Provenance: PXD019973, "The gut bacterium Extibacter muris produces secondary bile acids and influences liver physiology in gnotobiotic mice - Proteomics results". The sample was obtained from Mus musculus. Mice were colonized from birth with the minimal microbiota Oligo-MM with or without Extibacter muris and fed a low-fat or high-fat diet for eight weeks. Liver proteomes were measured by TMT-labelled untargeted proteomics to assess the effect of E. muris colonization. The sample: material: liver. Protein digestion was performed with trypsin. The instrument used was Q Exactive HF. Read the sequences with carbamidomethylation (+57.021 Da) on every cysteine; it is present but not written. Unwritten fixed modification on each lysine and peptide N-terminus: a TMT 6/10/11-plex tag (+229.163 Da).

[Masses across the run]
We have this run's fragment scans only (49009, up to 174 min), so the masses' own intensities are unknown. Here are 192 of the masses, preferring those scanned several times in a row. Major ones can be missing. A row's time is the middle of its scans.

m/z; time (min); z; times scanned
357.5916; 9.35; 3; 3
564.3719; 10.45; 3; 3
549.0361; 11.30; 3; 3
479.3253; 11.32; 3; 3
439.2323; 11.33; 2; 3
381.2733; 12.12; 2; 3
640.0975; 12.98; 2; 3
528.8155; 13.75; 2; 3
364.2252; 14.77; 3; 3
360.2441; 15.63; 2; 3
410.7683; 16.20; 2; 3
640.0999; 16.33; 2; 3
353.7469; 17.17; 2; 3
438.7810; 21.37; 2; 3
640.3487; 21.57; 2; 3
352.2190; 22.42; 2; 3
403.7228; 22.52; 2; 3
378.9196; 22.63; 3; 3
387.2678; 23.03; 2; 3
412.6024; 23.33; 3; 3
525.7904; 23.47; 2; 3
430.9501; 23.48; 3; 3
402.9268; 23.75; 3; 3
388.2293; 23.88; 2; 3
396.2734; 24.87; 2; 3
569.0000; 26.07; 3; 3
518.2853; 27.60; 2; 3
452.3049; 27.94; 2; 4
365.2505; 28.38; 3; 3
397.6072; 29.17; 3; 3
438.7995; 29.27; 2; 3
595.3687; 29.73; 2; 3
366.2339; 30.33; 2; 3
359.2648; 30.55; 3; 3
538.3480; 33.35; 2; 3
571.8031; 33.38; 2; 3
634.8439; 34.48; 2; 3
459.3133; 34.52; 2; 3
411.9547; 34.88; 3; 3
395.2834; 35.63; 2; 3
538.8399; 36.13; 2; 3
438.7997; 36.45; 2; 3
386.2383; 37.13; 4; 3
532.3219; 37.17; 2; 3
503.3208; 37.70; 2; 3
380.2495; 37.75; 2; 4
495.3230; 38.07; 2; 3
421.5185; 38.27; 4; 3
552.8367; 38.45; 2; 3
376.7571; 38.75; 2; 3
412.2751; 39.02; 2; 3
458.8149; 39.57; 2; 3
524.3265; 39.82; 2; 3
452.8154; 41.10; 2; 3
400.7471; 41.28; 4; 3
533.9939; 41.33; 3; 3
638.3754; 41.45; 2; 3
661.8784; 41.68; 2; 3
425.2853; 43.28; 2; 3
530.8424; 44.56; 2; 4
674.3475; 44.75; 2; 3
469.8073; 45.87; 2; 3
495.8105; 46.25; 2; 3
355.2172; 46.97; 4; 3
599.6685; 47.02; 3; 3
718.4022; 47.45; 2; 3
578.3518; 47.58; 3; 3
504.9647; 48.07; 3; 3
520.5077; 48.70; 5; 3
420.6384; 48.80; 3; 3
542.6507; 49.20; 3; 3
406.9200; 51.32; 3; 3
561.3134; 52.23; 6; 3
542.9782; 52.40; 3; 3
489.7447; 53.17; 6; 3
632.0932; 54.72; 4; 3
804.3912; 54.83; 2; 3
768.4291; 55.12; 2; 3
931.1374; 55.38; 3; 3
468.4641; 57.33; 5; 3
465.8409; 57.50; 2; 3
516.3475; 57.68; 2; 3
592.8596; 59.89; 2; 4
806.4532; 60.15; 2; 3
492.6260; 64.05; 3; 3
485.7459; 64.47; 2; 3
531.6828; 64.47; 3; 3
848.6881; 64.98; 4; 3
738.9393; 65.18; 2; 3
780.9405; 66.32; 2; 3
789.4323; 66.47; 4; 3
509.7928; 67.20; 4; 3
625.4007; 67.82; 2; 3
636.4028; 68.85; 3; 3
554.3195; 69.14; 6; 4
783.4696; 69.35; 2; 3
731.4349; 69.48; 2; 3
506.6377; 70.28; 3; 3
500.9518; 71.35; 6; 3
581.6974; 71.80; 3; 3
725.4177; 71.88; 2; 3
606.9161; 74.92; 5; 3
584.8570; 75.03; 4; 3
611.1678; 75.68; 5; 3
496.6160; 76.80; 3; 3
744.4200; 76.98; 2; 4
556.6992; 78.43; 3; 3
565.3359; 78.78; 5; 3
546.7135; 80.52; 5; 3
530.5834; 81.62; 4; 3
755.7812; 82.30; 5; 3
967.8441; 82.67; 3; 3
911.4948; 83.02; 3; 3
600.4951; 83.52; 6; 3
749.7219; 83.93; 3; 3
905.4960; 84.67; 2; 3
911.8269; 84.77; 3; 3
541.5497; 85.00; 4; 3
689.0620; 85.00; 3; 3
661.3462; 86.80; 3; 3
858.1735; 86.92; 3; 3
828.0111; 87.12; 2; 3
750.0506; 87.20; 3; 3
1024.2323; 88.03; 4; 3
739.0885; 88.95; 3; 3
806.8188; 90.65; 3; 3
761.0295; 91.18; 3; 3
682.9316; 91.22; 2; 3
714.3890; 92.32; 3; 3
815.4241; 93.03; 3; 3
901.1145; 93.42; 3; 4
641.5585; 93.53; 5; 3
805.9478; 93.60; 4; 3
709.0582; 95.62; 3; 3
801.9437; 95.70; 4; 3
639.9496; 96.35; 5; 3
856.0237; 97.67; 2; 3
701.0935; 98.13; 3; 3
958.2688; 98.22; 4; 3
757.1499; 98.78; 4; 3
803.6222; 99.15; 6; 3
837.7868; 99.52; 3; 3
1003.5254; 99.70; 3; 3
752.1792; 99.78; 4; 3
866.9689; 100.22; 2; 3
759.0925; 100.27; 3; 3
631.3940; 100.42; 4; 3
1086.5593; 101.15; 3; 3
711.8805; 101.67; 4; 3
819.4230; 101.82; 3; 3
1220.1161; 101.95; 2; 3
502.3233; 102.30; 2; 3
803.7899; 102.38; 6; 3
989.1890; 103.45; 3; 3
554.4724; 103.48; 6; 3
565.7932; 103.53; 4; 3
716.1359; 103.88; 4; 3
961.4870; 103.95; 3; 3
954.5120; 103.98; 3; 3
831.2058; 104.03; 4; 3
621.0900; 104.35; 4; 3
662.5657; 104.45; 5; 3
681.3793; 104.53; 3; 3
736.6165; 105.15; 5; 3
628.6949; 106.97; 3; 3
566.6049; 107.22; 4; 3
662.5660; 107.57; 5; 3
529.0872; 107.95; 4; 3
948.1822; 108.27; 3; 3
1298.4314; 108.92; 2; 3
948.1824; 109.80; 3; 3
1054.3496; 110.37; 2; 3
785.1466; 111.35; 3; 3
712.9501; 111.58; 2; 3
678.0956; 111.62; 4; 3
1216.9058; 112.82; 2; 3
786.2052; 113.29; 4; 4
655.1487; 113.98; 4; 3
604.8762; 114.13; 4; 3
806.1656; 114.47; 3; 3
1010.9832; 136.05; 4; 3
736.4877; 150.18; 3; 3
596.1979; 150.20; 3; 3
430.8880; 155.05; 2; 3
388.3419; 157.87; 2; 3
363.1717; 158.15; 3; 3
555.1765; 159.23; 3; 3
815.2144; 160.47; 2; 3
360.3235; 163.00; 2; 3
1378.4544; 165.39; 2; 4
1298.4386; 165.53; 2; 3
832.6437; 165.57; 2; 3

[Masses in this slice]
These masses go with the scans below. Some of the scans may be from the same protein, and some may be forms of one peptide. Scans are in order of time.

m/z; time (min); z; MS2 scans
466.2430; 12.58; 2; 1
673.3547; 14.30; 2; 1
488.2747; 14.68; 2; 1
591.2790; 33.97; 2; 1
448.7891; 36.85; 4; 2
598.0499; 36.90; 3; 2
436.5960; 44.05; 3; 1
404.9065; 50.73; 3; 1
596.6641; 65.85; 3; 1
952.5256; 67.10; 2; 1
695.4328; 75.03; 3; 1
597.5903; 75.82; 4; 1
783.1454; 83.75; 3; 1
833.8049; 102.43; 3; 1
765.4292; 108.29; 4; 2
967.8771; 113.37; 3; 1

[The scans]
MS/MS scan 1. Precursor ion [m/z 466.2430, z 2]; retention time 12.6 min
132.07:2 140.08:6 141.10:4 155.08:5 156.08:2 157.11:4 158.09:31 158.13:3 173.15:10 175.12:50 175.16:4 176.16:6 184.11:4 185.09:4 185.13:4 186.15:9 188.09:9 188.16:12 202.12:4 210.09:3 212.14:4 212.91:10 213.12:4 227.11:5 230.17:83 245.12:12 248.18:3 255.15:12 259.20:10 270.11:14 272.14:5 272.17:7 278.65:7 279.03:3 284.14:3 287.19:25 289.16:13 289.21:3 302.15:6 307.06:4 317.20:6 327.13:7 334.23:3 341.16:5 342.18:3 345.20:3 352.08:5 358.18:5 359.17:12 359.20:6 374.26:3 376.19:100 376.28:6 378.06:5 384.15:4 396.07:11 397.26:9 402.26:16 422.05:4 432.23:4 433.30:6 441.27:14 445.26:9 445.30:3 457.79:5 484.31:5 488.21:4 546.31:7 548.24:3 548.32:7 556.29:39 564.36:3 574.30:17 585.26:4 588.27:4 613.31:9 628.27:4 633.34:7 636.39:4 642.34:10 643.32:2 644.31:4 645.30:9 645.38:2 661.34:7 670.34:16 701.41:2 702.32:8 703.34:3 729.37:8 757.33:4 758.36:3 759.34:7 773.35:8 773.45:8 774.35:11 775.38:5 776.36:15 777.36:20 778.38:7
Assignments: 175.12 -> y1 | 376.19 -> y4 | 548.24 -> y6 | 645.30 -> y7 | 287.19 -> b1 | 441.27 -> b3 | 556.29 -> b4 | 613.31 -> b5 | 670.34 -> b6 | 157.11 -> y1-H2O | 158.09 -> y1-NH3 | 245.12 -> y2-NH3 | 302.15 -> y3-NH3 | 358.18 -> y4-H2O | 359.17 -> y4-NH3 | 628.27 -> y7-NH3 | 259.20 -> a1 | 642.34 -> a6 | 270.11 -> int. PGD | 327.13 -> int. PGDG | 384.15 -> int. PGDGG | 230.17 -> tag ion
Candidate: GPGDGGSR
How sure: 99%
Other possibilities: n/a
Protein: Eukaryotic translation initiation factor 4B (Eif4b, Q8BGD9)

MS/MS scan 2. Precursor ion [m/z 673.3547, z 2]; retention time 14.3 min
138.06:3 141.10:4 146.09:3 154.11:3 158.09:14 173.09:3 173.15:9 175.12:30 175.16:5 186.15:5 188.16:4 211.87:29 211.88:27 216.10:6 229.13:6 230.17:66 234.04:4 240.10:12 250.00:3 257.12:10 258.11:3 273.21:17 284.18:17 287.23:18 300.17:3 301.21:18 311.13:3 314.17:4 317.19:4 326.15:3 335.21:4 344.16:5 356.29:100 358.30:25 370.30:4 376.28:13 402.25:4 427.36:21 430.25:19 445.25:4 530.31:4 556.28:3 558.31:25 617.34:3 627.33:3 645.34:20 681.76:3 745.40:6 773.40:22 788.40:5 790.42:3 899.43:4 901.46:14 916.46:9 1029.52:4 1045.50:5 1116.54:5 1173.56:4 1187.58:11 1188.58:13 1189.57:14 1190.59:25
Assignments: 175.12 -> y1 | 317.19 -> y3 | 445.25 -> y4 | 788.40 -> y7 | 916.46 -> y8 | 1045.50 -> y9 | 301.21 -> b1 | 430.25 -> b2 | 558.31 -> b3 | 645.34 -> b4 | 773.40 -> b5 | 901.46 -> b6 | 1029.52 -> b7 | 158.09 -> y1-NH3 | 229.13 -> y2-NH3 | 300.17 -> y3-NH3 | 556.28 -> y5-NH3 | 899.43 -> y8-NH3 | 627.33 -> b4-H2O | 273.21 -> a1 | 402.25 -> a2 | 530.31 -> a3 | 617.34 -> a4 | 745.40 -> a5 | 326.15 -> int. QSQ-H2O | 344.16 -> int. QSQ | 230.17 -> tag ion
Candidate: AEQSQQQAAR
How sure: 99%
Other possibilities: n/a
Protein: CAP-Gly domain-containing linker protein 1 (Clip1, Q922J3)

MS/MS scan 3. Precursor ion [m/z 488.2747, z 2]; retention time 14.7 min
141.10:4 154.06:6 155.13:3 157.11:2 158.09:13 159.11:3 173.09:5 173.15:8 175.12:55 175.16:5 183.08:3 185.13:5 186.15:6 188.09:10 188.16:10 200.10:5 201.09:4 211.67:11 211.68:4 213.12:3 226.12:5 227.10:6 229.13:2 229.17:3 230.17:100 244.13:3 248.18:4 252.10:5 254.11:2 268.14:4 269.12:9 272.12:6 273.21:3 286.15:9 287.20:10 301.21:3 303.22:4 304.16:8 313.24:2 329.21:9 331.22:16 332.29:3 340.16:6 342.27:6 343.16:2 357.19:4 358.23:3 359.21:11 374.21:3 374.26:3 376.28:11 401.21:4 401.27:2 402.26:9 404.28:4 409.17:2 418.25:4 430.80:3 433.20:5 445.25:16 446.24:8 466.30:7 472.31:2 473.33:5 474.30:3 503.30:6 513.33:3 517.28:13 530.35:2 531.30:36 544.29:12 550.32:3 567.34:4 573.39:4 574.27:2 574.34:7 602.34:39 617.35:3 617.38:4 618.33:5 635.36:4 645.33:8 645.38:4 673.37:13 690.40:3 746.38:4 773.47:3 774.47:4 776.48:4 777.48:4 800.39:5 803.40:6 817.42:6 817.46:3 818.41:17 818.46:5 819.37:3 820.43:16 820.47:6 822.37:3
Assignments: 175.12 -> y1 | 374.21 -> y3 | 445.25 -> y4 | 645.33 -> y6 | 331.22 -> b1 | 402.26 -> b2 | 531.30 -> b3 | 602.34 -> b4 | 673.37 -> b5 | 157.11 -> y1-H2O | 158.09 -> y1-NH3 | 286.15 -> y2-NH3 | 357.19 -> y3-NH3 | 303.22 -> a1 | 374.26 -> a2 | 503.30 -> a3 | 574.34 -> a4 | 645.38 -> a5 | 254.11 -> int. AEA-H2O | 272.12 -> int. AEA | 343.16 -> int. AEAA | 230.17 -> tag ion
Candidate: TAEAAQR
How sure: 98%
Other possibilities: n/a
Protein: Acetyl-CoA acetyltransferase, mitochondrial (Acat1, Q8QZT1)

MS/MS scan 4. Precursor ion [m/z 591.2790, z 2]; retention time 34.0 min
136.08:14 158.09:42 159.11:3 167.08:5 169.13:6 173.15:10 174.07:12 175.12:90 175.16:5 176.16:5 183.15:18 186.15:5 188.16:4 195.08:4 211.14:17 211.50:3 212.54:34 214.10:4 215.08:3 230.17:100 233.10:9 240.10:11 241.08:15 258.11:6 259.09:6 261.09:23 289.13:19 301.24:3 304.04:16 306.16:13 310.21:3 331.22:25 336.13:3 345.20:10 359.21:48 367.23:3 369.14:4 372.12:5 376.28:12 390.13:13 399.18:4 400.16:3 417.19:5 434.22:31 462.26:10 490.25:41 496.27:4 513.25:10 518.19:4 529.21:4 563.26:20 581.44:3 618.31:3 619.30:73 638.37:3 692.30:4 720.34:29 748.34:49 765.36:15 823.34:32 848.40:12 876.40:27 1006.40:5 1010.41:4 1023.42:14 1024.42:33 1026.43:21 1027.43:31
Assignments: 175.12 -> y1 | 306.16 -> y2 | 434.22 -> y3 | 563.26 -> y4 | 692.30 -> y5 | 823.34 -> y6 | 359.21 -> b1 | 490.25 -> b2 | 619.30 -> b3 | 748.34 -> b4 | 876.40 -> b5 | 158.09 -> y1-NH3 | 289.13 -> y2-NH3 | 417.19 -> y3-NH3 | 331.22 -> a1 | 462.26 -> a2 | 720.34 -> a4 | 848.40 -> a5 | 233.10 -> int. ME-CO | 240.10 -> int. EQ-H2O | 241.08 -> int. EE-H2O | 258.11 -> int. EQ | 259.09 -> int. EE | 261.09 -> int. ME | 372.12 -> int. MEE-H2O | 390.13 -> int. MEE | 518.19 -> int. MEEQ | 230.17 -> tag ion
Candidate: EMEEQMR
How sure: 99%
Other possibilities: n/a
Protein: Splicing factor, proline- and glutamine-rich (Sfpq, Q8VIJ6)

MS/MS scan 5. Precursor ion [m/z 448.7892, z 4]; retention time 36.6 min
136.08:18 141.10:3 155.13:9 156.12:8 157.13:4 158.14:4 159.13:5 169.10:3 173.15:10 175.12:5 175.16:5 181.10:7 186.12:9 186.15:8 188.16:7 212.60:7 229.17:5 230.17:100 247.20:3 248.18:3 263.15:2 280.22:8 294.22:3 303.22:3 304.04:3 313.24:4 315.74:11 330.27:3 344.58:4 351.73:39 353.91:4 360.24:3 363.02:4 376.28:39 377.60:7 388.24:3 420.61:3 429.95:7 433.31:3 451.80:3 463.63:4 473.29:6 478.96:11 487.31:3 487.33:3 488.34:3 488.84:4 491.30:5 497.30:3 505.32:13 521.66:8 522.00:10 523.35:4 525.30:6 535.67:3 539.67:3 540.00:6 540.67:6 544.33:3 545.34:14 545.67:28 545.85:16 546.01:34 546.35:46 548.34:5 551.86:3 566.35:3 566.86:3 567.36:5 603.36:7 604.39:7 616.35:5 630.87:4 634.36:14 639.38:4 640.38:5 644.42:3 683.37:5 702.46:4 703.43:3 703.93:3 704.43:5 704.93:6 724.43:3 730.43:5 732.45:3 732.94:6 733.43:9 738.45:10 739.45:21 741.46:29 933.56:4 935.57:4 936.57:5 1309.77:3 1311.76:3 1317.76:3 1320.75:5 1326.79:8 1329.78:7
Assignments: 376.28 -> y1 | 505.32 -> y2 | 634.36 -> y3 | 733.43 -> y4 | 545.85 -> y5++ | 603.36 -> y6++ | 294.22 -> b1++ | 702.46 -> b2 | 351.73 -> b2++ | 353.91 -> b3+++ | 644.42 -> b5++ | 429.95 -> b5+++ | 487.31 -> y2-H2O | 616.35 -> y3-H2O | 230.17 -> tag ion
Candidate: KDKVEEK
How sure: 99%
Other possibilities: n/a
Protein: Ptms protein (Ptms, Q66JR8)

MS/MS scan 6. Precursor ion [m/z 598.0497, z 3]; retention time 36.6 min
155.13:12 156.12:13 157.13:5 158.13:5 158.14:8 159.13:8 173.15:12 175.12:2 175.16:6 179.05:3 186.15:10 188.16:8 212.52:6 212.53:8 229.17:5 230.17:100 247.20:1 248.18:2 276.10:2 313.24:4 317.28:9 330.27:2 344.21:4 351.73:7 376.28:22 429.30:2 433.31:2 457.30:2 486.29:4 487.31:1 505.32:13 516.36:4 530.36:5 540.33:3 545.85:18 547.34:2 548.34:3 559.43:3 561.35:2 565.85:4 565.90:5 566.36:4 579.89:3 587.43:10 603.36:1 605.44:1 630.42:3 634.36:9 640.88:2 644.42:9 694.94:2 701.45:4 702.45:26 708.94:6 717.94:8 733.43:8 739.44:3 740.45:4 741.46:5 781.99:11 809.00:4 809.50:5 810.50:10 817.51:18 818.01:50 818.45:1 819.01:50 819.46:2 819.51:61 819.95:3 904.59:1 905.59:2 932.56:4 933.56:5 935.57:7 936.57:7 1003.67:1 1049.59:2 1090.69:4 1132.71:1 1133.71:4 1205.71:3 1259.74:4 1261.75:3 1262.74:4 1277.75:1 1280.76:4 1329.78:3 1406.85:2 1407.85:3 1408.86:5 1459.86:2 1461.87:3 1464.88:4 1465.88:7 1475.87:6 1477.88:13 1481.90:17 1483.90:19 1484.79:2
The same neutral mass as scan 5, in a different charge state and at about the same time. Recurring here: scan 5's b2++, b5++, y1, y2, y3, y4, y5++ and y6++.
Assignments: 376.28 -> y1 | 505.32 -> y2 | 634.36 -> y3 | 733.43 -> y4 | 1090.69 -> y5 | 545.85 -> y5++ | 1205.71 -> y6 | 603.36 -> y6++ | 587.43 -> b1 | 702.45 -> b2 | 351.73 -> b2++ | 530.36 -> b3++ | 579.89 -> b4++ | 644.42 -> b5++ | 708.94 -> b6++ | 487.31 -> y2-H2O | 559.43 -> a1 | 230.17 -> tag ion
Candidate: KDKVEEK
How sure: 99%
Other possibilities: n/a
Protein: Ptms protein (Ptms, Q66JR8)

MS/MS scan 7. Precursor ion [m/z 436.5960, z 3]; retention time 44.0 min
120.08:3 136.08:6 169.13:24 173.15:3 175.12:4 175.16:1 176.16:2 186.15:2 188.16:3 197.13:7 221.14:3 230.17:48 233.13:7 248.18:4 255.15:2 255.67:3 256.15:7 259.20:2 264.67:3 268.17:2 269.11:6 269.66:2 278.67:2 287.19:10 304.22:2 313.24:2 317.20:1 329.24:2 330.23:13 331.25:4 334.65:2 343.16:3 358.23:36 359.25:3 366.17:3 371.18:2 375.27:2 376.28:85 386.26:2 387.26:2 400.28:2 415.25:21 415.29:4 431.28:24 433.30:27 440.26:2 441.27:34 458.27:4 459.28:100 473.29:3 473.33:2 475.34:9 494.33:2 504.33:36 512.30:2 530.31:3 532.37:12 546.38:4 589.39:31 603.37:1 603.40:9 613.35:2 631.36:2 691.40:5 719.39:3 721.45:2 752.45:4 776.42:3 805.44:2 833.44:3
Assignments: 376.28 -> y1 | 475.34 -> y2 | 532.37 -> y3 | 589.39 -> y4 | 752.45 -> y5 | 287.19 -> b1 | 358.23 -> b2 | 459.28 -> b3 | 719.39 -> b5 | 776.42 -> b6 | 833.44 -> b7 | 359.25 -> y1-NH3 | 441.27 -> b3-H2O | 259.20 -> a1 | 330.23 -> a2 | 431.28 -> a3 | 691.40 -> a5 | 805.44 -> a7 | 136.08 -> imm(Y) | 230.17 -> tag ion
Candidate: GATPYGGVK
How sure: 99%
Other possibilities: n/a
Protein: Acetyl-CoA acetyltransferase, mitochondrial (Acat1, Q8QZT1)

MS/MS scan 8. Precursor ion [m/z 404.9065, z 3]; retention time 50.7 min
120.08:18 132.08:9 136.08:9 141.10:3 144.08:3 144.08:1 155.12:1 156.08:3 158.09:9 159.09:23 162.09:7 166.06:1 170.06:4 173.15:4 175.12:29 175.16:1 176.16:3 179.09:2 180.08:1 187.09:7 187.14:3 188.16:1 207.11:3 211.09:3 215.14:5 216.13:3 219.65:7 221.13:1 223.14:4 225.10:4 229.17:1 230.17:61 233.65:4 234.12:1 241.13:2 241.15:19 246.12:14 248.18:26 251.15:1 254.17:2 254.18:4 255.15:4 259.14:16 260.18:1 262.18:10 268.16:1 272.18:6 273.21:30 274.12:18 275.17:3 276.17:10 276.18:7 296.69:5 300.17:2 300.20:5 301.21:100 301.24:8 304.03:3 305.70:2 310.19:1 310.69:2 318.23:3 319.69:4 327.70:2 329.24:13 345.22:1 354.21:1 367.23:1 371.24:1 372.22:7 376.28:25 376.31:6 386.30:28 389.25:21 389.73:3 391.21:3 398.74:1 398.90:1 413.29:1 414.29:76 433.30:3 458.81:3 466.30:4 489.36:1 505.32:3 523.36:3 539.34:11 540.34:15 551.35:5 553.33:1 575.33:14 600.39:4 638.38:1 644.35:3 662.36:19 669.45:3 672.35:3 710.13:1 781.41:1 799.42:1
Assignments: 175.12 -> y1 | 276.17 -> y2 | 389.25 -> y3 | 575.33 -> y4 | 662.36 -> y5 | 799.42 -> y6 | 301.21 -> b1 | 414.29 -> b2 | 551.35 -> b3 | 276.18 -> b3++ | 638.38 -> b4 | 319.69 -> b4++ | 158.09 -> y1-NH3 | 259.14 -> y2-NH3 | 371.24 -> y3-H2O | 372.22 -> y3-NH3 | 644.35 -> y5-H2O | 781.41 -> y6-H2O | 391.21 -> y6-H2O++ | 310.69 -> b4-H2O++ | 273.21 -> a1 | 386.30 -> a2 | 523.36 -> a3 | 398.90 -> parent-H2O+++ | 187.14 -> int. LT-CO | 215.14 -> int. LT | 225.10 -> int. HS | 246.12 -> int. SW-CO | 251.15 -> int. IH | 272.18 -> int. WL-CO | 274.12 -> int. SW | 300.17 -> int. WL | 159.09 -> imm(W) | 230.17 -> tag ion
Candidate: AIHSWLTR
How sure: 99%
Other possibilities: n/a
Protein: Proteasome subunit beta type-4 (Psmb4, P99026)

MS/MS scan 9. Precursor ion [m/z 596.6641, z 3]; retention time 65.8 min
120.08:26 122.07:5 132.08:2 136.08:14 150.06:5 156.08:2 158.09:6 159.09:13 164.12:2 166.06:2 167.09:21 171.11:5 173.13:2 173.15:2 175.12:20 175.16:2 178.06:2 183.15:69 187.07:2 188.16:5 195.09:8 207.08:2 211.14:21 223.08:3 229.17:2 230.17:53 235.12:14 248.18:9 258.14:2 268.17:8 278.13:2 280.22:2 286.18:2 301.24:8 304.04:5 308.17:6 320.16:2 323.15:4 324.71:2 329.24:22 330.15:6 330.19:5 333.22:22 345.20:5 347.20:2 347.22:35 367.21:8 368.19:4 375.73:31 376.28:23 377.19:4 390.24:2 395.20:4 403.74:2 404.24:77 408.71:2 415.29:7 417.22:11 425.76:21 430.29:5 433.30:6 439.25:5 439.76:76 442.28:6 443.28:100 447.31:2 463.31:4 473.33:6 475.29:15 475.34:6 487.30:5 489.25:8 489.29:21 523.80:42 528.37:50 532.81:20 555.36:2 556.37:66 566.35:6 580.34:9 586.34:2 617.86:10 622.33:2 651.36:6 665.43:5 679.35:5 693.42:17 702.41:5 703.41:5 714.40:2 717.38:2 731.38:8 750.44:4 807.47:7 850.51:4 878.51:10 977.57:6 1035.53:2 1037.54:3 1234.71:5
Assignments: 150.06 -> y1 | 207.08 -> y2 | 320.16 -> y3 | 417.22 -> y4 | 329.24 -> b1 | 443.28 -> b2 | 556.37 -> b3 | 693.42 -> b4 | 347.22 -> b4++ | 750.44 -> b5 | 375.73 -> b5++ | 807.47 -> b6 | 404.24 -> b6++ | 878.51 -> b7 | 439.76 -> b7++ | 977.57 -> b8 | 489.29 -> b8++ | 532.81 -> b9++ | 1234.71 -> b11 | 617.86 -> b11++ | 367.21 -> b5-NH3++ | 523.80 -> b9-H2O++ | 580.34 -> b10-H2O++ | 301.24 -> a1 | 415.29 -> a2 | 528.37 -> a3 | 665.43 -> a4 | 850.51 -> a7 | 167.09 -> int. HG-CO | 171.11 -> int. AV | 183.15 -> int. PI-CO | 195.09 -> int. HG | 211.14 -> int. PI | 235.12 -> int. HP | 258.14 -> int. AVS | 268.17 -> int. PIG | 308.17 -> int. IHG | 323.15 -> int. HGGA | 395.20 -> int. SLGH | 230.17 -> tag ion
Candidate: VNIHGGAVSLGHPIGM
How sure: 99%
Other possibilities: n/a
Protein: Acetyl-CoA acetyltransferase, mitochondrial (Acat1, Q8QZT1)

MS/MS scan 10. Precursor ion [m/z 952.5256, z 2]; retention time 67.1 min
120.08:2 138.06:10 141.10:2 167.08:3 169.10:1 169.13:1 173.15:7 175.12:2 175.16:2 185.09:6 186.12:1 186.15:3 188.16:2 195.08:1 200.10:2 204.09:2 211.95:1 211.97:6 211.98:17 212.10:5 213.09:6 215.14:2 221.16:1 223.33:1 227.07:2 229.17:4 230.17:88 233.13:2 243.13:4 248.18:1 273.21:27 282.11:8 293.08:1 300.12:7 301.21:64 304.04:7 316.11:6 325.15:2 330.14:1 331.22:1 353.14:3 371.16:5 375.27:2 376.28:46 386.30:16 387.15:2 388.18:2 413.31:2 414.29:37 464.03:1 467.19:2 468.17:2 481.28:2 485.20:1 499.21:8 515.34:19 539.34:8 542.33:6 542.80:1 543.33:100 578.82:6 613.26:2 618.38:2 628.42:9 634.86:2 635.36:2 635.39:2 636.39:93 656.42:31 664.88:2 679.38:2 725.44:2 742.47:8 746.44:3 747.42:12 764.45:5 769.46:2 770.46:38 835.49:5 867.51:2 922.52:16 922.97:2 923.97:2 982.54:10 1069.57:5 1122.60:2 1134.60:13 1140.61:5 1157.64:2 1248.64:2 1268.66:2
Assignments: 376.28 -> y1 | 539.34 -> y2 | 636.39 -> y3 | 764.45 -> y4 | 835.49 -> y5 | 922.52 -> y6 | 1134.60 -> y8 | 1248.64 -> y9 | 301.21 -> b1 | 414.29 -> b2 | 543.33 -> b3 | 656.42 -> b4 | 770.46 -> b5 | 867.51 -> b6 | 982.54 -> b7 | 1069.57 -> b8 | 1140.61 -> b9 | 1268.66 -> b10 | 618.38 -> y3-H2O | 746.44 -> y4-H2O | 747.42 -> y4-NH3 | 1122.60 -> b9-H2O | 273.21 -> a1 | 386.30 -> a2 | 515.34 -> a3 | 628.42 -> a4 | 742.47 -> a5 | 185.09 -> int. PD-CO | 200.10 -> int. AQ | 212.10 -> int. NP | 213.09 -> int. PD | 215.14 -> int. IE-CO | 243.13 -> int. IE | 282.11 -> int. PDS-H2O | 300.12 -> int. PDS | 371.16 -> int. PDSA | 499.21 -> int. PDSAQ | 230.17 -> tag ion
Candidate: AIEINPDSAQPYK
How sure: 99%
Other possibilities: n/a
Protein: Hsc70-interacting protein (St13, Q99L47)

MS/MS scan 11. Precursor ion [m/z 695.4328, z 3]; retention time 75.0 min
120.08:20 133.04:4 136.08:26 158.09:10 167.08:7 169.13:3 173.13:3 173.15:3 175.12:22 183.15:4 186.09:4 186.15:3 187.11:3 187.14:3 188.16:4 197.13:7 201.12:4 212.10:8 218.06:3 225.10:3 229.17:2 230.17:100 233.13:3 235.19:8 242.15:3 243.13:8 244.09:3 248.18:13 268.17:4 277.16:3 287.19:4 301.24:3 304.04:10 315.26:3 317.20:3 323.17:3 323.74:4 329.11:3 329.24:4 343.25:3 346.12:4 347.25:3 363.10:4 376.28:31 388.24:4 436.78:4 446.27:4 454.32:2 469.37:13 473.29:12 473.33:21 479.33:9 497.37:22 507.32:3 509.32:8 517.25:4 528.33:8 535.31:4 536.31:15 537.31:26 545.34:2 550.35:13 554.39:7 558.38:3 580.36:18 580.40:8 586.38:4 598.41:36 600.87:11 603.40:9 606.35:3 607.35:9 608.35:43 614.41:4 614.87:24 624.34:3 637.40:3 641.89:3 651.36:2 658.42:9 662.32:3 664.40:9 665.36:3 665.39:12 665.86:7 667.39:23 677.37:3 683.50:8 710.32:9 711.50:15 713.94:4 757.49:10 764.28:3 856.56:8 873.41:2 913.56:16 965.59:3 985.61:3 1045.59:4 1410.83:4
Assignments: 175.12 -> y1 | 446.27 -> y4 | 545.34 -> y5 | 658.42 -> y6 | 757.49 -> y7 | 856.56 -> y8 | 985.61 -> y9 | 1410.83 -> y13 | 317.20 -> b1 | 436.78 -> b4++ | 550.35 -> b6++ | 614.87 -> b7++ | 664.40 -> b8++ | 713.94 -> b9++ | 158.09 -> y1-NH3 | 230.17 -> tag ion
Candidate: SKPTLNEVVIVSAIR
How sure: 90%
Other possibilities: n/a
Protein: Acetyl-CoA acetyltransferase, mitochondrial (Acat1, Q8QZT1)

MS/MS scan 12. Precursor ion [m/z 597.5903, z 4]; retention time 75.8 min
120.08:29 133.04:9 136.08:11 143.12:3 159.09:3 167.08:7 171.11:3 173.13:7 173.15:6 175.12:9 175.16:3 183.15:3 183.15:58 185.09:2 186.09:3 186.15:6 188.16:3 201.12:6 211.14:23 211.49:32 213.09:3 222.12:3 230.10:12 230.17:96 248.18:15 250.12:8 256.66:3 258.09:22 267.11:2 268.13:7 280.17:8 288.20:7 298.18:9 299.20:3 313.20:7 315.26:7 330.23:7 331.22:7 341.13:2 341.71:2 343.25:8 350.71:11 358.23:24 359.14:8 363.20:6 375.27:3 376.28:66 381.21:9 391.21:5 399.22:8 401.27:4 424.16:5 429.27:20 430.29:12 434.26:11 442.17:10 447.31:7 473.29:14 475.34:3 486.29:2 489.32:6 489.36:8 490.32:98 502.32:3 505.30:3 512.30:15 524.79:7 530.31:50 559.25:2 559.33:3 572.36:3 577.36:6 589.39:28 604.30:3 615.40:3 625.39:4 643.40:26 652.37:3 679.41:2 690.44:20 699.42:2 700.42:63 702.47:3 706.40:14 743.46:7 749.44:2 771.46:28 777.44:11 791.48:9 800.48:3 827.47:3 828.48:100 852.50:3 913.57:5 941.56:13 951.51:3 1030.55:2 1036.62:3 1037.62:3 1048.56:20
Assignments: 376.28 -> y1 | 490.32 -> y2 | 589.39 -> y3 | 690.44 -> y4 | 791.48 -> y5 | 951.51 -> y6 | 1048.56 -> y7 | 524.79 -> y7++ | 358.23 -> b1 | 429.27 -> b2 | 530.31 -> b3 | 643.40 -> b4 | 700.42 -> b5 | 771.46 -> b6 | 828.48 -> b7 | 941.56 -> b8 | 473.29 -> y2-NH3 | 572.36 -> y3-NH3 | 1030.55 -> y7-H2O | 512.30 -> b3-H2O | 625.39 -> b4-H2O | 330.23 -> a1 | 401.27 -> a2 | 502.32 -> a3 | 615.40 -> a4 | 743.46 -> a6 | 800.48 -> a7 | 913.57 -> a8 | 143.12 -> int. LG-CO | 171.11 -> int. LG | 173.13 -> int. IS-CO | 183.15 -> int. LP-CO | 186.09 -> int. GAG | 201.12 -> int. IS | 211.14 -> int. LP | 230.10 -> int. PC-CO | 258.09 -> int. PC | 280.17 -> int. PIS-H2O | 298.18 -> int. PIS | 341.13 -> int. TPC-H2O | 359.14 -> int. TPC | 399.22 -> int. PIST | 559.25 -> int. PCTTV | 133.04 -> imm(C(cam)) | 230.17 -> tag ion
Candidate: QATLGAGLPISTPCTTVNK
How sure: 99%
Other possibilities: n/a
Protein: Acetyl-CoA acetyltransferase, mitochondrial (Acat1, Q8QZT1)

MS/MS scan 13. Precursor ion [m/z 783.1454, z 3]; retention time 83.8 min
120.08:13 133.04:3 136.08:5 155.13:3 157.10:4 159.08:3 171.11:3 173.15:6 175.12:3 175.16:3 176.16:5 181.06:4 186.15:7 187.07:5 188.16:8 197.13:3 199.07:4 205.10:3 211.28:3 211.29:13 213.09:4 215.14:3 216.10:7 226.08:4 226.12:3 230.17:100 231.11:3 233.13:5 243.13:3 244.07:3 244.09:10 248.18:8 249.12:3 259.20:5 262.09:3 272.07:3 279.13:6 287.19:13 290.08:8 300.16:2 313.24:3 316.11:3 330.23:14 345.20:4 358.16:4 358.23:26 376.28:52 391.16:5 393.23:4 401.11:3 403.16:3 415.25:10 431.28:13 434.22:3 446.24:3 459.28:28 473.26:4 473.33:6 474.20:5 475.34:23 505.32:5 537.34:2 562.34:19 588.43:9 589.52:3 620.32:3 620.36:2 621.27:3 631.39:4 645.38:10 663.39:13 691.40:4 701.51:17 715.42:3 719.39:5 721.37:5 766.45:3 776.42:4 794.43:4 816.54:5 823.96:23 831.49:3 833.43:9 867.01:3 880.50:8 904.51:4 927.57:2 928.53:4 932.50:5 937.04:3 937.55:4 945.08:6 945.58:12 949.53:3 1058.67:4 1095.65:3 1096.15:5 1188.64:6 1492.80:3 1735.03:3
Against scan 7, this peptide measures about 1039.65 Da heavier. Recurring here: that scan's b1, b2, b3, b5, b6, b7, y1 and y2.
Assignments: 376.28 -> y1 | 475.34 -> y2 | 588.43 -> y3 | 701.51 -> y4 | 816.54 -> y5 | 945.58 -> y6 | 1058.67 -> y7 | 945.08 -> y13++ | 287.19 -> b1 | 358.23 -> b2 | 459.28 -> b3 | 719.39 -> b5 | 776.42 -> b6 | 833.43 -> b7 | 932.50 -> b8 | 645.38 -> b9++ | 766.45 -> b11++ | 823.96 -> b12++ | 880.50 -> b13++ | 937.04 -> b14++ | 927.57 -> y6-H2O | 928.53 -> b14-NH3++ | 259.20 -> a1 | 330.23 -> a2 | 431.28 -> a3 | 691.40 -> a5 | 904.51 -> a8 | 157.10 -> int. GV | 215.14 -> int. LE-CO | 243.13 -> int. LE | 358.16 -> int. LED | 715.42 -> int. KLED | 831.49 -> int. PYGGVK | 136.08 -> imm(Y) | 230.17 -> tag ion | 937.55 -> b14++ iso1
Candidate: GATPYGGVKLEDLIVK
How sure: 99%
Other possibilities: n/a
Protein: Acetyl-CoA acetyltransferase, mitochondrial (Acat1, Q8QZT1)

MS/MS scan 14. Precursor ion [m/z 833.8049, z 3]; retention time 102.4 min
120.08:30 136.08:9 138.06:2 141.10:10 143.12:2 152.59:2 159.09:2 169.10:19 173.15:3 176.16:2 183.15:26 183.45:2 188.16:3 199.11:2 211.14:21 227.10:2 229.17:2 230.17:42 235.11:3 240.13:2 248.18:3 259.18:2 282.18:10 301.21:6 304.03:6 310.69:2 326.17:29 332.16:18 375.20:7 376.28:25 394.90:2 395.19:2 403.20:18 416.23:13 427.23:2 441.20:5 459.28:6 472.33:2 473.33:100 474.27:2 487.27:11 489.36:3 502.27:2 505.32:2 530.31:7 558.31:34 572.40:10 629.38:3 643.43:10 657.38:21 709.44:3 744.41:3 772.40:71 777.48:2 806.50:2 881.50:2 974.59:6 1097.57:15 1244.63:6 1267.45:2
Assignments: 376.28 -> y1 | 473.33 -> y2 | 572.40 -> y3 | 643.43 -> y4 | 806.50 -> y5 | 974.59 -> y7 | 301.21 -> b1 | 416.23 -> b2 | 487.27 -> b3 | 558.31 -> b4 | 657.38 -> b5 | 772.40 -> b6 | 1097.57 -> b9 | 1244.63 -> b10 | 459.28 -> a3 | 530.31 -> a4 | 629.38 -> a5 | 744.41 -> a6 | 141.10 -> int. AP-CO | 169.10 -> int. AP | 183.15 -> int. PI-CO | 211.14 -> int. PI | 235.11 -> int. AY | 240.13 -> int. APA | 282.18 -> int. PLA | 326.17 -> int. DPI | 332.16 -> int. PAY | 403.20 -> int. APAY | 441.20 -> int. DPID | 502.27 -> int. PAYAV | 120.08 -> imm(F) | 136.08 -> imm(Y) | 230.17 -> tag ion
Candidate: ADAAVDPIDFPLAPAYAVPK
How sure: 99%
Other possibilities: n/a
Protein: Acetyl-CoA acetyltransferase, mitochondrial (Acat1, Q8QZT1)

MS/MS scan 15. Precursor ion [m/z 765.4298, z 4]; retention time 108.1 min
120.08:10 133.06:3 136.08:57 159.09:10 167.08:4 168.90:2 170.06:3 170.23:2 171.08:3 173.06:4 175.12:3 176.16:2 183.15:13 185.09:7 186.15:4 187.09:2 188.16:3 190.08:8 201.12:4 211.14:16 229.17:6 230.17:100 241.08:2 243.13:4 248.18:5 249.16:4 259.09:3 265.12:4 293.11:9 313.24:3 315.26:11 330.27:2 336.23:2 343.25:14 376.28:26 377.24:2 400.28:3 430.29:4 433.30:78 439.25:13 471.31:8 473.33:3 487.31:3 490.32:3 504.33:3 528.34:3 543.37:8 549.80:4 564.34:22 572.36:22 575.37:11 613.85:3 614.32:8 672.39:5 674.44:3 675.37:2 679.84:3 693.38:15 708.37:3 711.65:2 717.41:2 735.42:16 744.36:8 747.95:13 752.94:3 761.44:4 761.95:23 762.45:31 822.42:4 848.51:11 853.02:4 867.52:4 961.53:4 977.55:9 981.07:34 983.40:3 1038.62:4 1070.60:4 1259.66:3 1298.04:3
Assignments: 376.28 -> y1 | 433.30 -> y2 | 564.34 -> y3 | 693.38 -> y4 | 822.42 -> y5 | 343.25 -> b1 | 471.31 -> b2 | 572.36 -> b3 | 735.42 -> b4 | 848.51 -> b5 | 977.55 -> b6 | 761.95 -> b9++ | 981.07 -> b13++ | 675.37 -> y4-H2O | 717.41 -> b4-H2O | 752.94 -> b9-H2O++ | 315.26 -> a1 | 183.15 -> int. PI-CO | 211.14 -> int. PI | 241.08 -> int. EE-H2O | 243.13 -> int. LE | 259.09 -> int. EE | 265.12 -> int. TY | 293.11 -> int. YE | 439.25 -> int. PIID | 136.08 -> imm(Y) | 230.17 -> tag ion | 762.45 -> b9++ iso1
Candidate: IQTYLESTKPIIDLYEEMGK
How sure: 99%
Other possibilities: n/a
Protein: UMP-CMP kinase (Cmpk1, Q9DBP5)

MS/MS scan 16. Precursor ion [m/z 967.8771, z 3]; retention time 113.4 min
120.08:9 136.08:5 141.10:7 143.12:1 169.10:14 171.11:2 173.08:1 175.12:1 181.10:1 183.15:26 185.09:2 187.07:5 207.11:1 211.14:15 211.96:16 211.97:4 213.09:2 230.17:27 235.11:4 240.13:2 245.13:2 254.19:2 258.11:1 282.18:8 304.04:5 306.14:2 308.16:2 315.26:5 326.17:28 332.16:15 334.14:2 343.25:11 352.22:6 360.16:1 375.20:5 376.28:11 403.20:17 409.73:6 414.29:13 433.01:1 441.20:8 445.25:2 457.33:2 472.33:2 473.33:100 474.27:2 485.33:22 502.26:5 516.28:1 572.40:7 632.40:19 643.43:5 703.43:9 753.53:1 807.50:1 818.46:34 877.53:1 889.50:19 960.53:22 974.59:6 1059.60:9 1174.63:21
Relative to scan 14, the neutral mass is about 402.22 Da heavier. The peaks in common include scan 14's y1, y2, y3, y4 and y7. Moved by the same mass: that scan's b1 to 703.43 (b5 here), b2 to 818.46 (b6 here), b3 to 889.50 (b7 here), b4 to 960.53 (b8 here), b5 to 1059.60 (b9 here).
Assignments: 376.28 -> y1 | 473.33 -> y2 | 572.40 -> y3 | 643.43 -> y4 | 877.53 -> y6 | 974.59 -> y7 | 343.25 -> b1 | 414.29 -> b2 | 485.33 -> b3 | 632.40 -> b4 | 703.43 -> b5 | 818.46 -> b6 | 889.50 -> b7 | 960.53 -> b8 | 1059.60 -> b9 | 1174.63 -> b10 | 315.26 -> a1 | 457.33 -> a3 | 141.10 -> int. AP-CO | 143.12 -> int. AV-CO | 169.10 -> int. AP | 171.11 -> int. AV | 183.15 -> int. PI-CO | 185.09 -> int. DP-CO | 187.07 -> int. AD | 207.11 -> int. AY-CO | 211.14 -> int. PI | 213.09 -> int. DP | 235.11 -> int. AY | 240.13 -> int. APA | 245.13 -> int. FP | 258.11 -> int. ADA | 282.18 -> int. PLA | 306.14 -> int. AYA | 326.17 -> int. DPI | 332.16 -> int. PAY | 334.14 -> int. FAD | 360.16 -> int. DFP | 403.20 -> int. APAY | 441.20 -> int. DPID | 502.26 -> int. PAYAV | 120.08 -> imm(F) | 136.08 -> imm(Y) | 230.17 -> tag ion
Candidate: IAAFADAAVDPIDFPLAPAYAVPK
How sure: 99%
Other possibilities: n/a
Protein: Acetyl-CoA acetyltransferase, mitochondrial (Acat1, Q8QZT1)

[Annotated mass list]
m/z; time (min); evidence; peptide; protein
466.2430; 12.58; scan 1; GPGDGGSR; Eif4b
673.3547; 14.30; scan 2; AEQSQQQAAR; Clip1
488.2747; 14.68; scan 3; TAEAAQR; Acat1
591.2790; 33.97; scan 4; EMEEQMR; Sfpq
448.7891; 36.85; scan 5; KDKVEEK; Ptms
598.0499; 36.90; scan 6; KDKVEEK; Ptms
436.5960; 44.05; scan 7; GATPYGGVK; Acat1
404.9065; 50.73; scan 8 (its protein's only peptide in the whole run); AIHSWLTR; Psmb4 (rests on one peptide)
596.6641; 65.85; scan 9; VNIHGGAVSLGHPIGM; Acat1
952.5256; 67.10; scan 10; AIEINPDSAQPYK; St13
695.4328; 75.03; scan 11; SKPTLNEVVIVSAIR; Acat1
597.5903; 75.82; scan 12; QATLGAGLPISTPCTTVNK; Acat1
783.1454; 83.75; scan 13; GATPYGGVKLEDLIVK; Acat1
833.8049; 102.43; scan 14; ADAAVDPIDFPLAPAYAVPK; Acat1
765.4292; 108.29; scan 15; IQTYLESTKPIIDLYEEMGK; Cmpk1
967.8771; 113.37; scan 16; IAAFADAAVDPIDFPLAPAYAVPK; Acat1

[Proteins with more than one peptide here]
- Scans 3, 7, 9, 11, 12, 13, 14 and 16: 8 peptides of Acetyl-CoA acetyltransferase, mitochondrial (Acat1, Q8QZT1). These scans cover residues 32-46, 103-121, 163-178, 294-300, 309-332 and 371-386 of its 424 residues.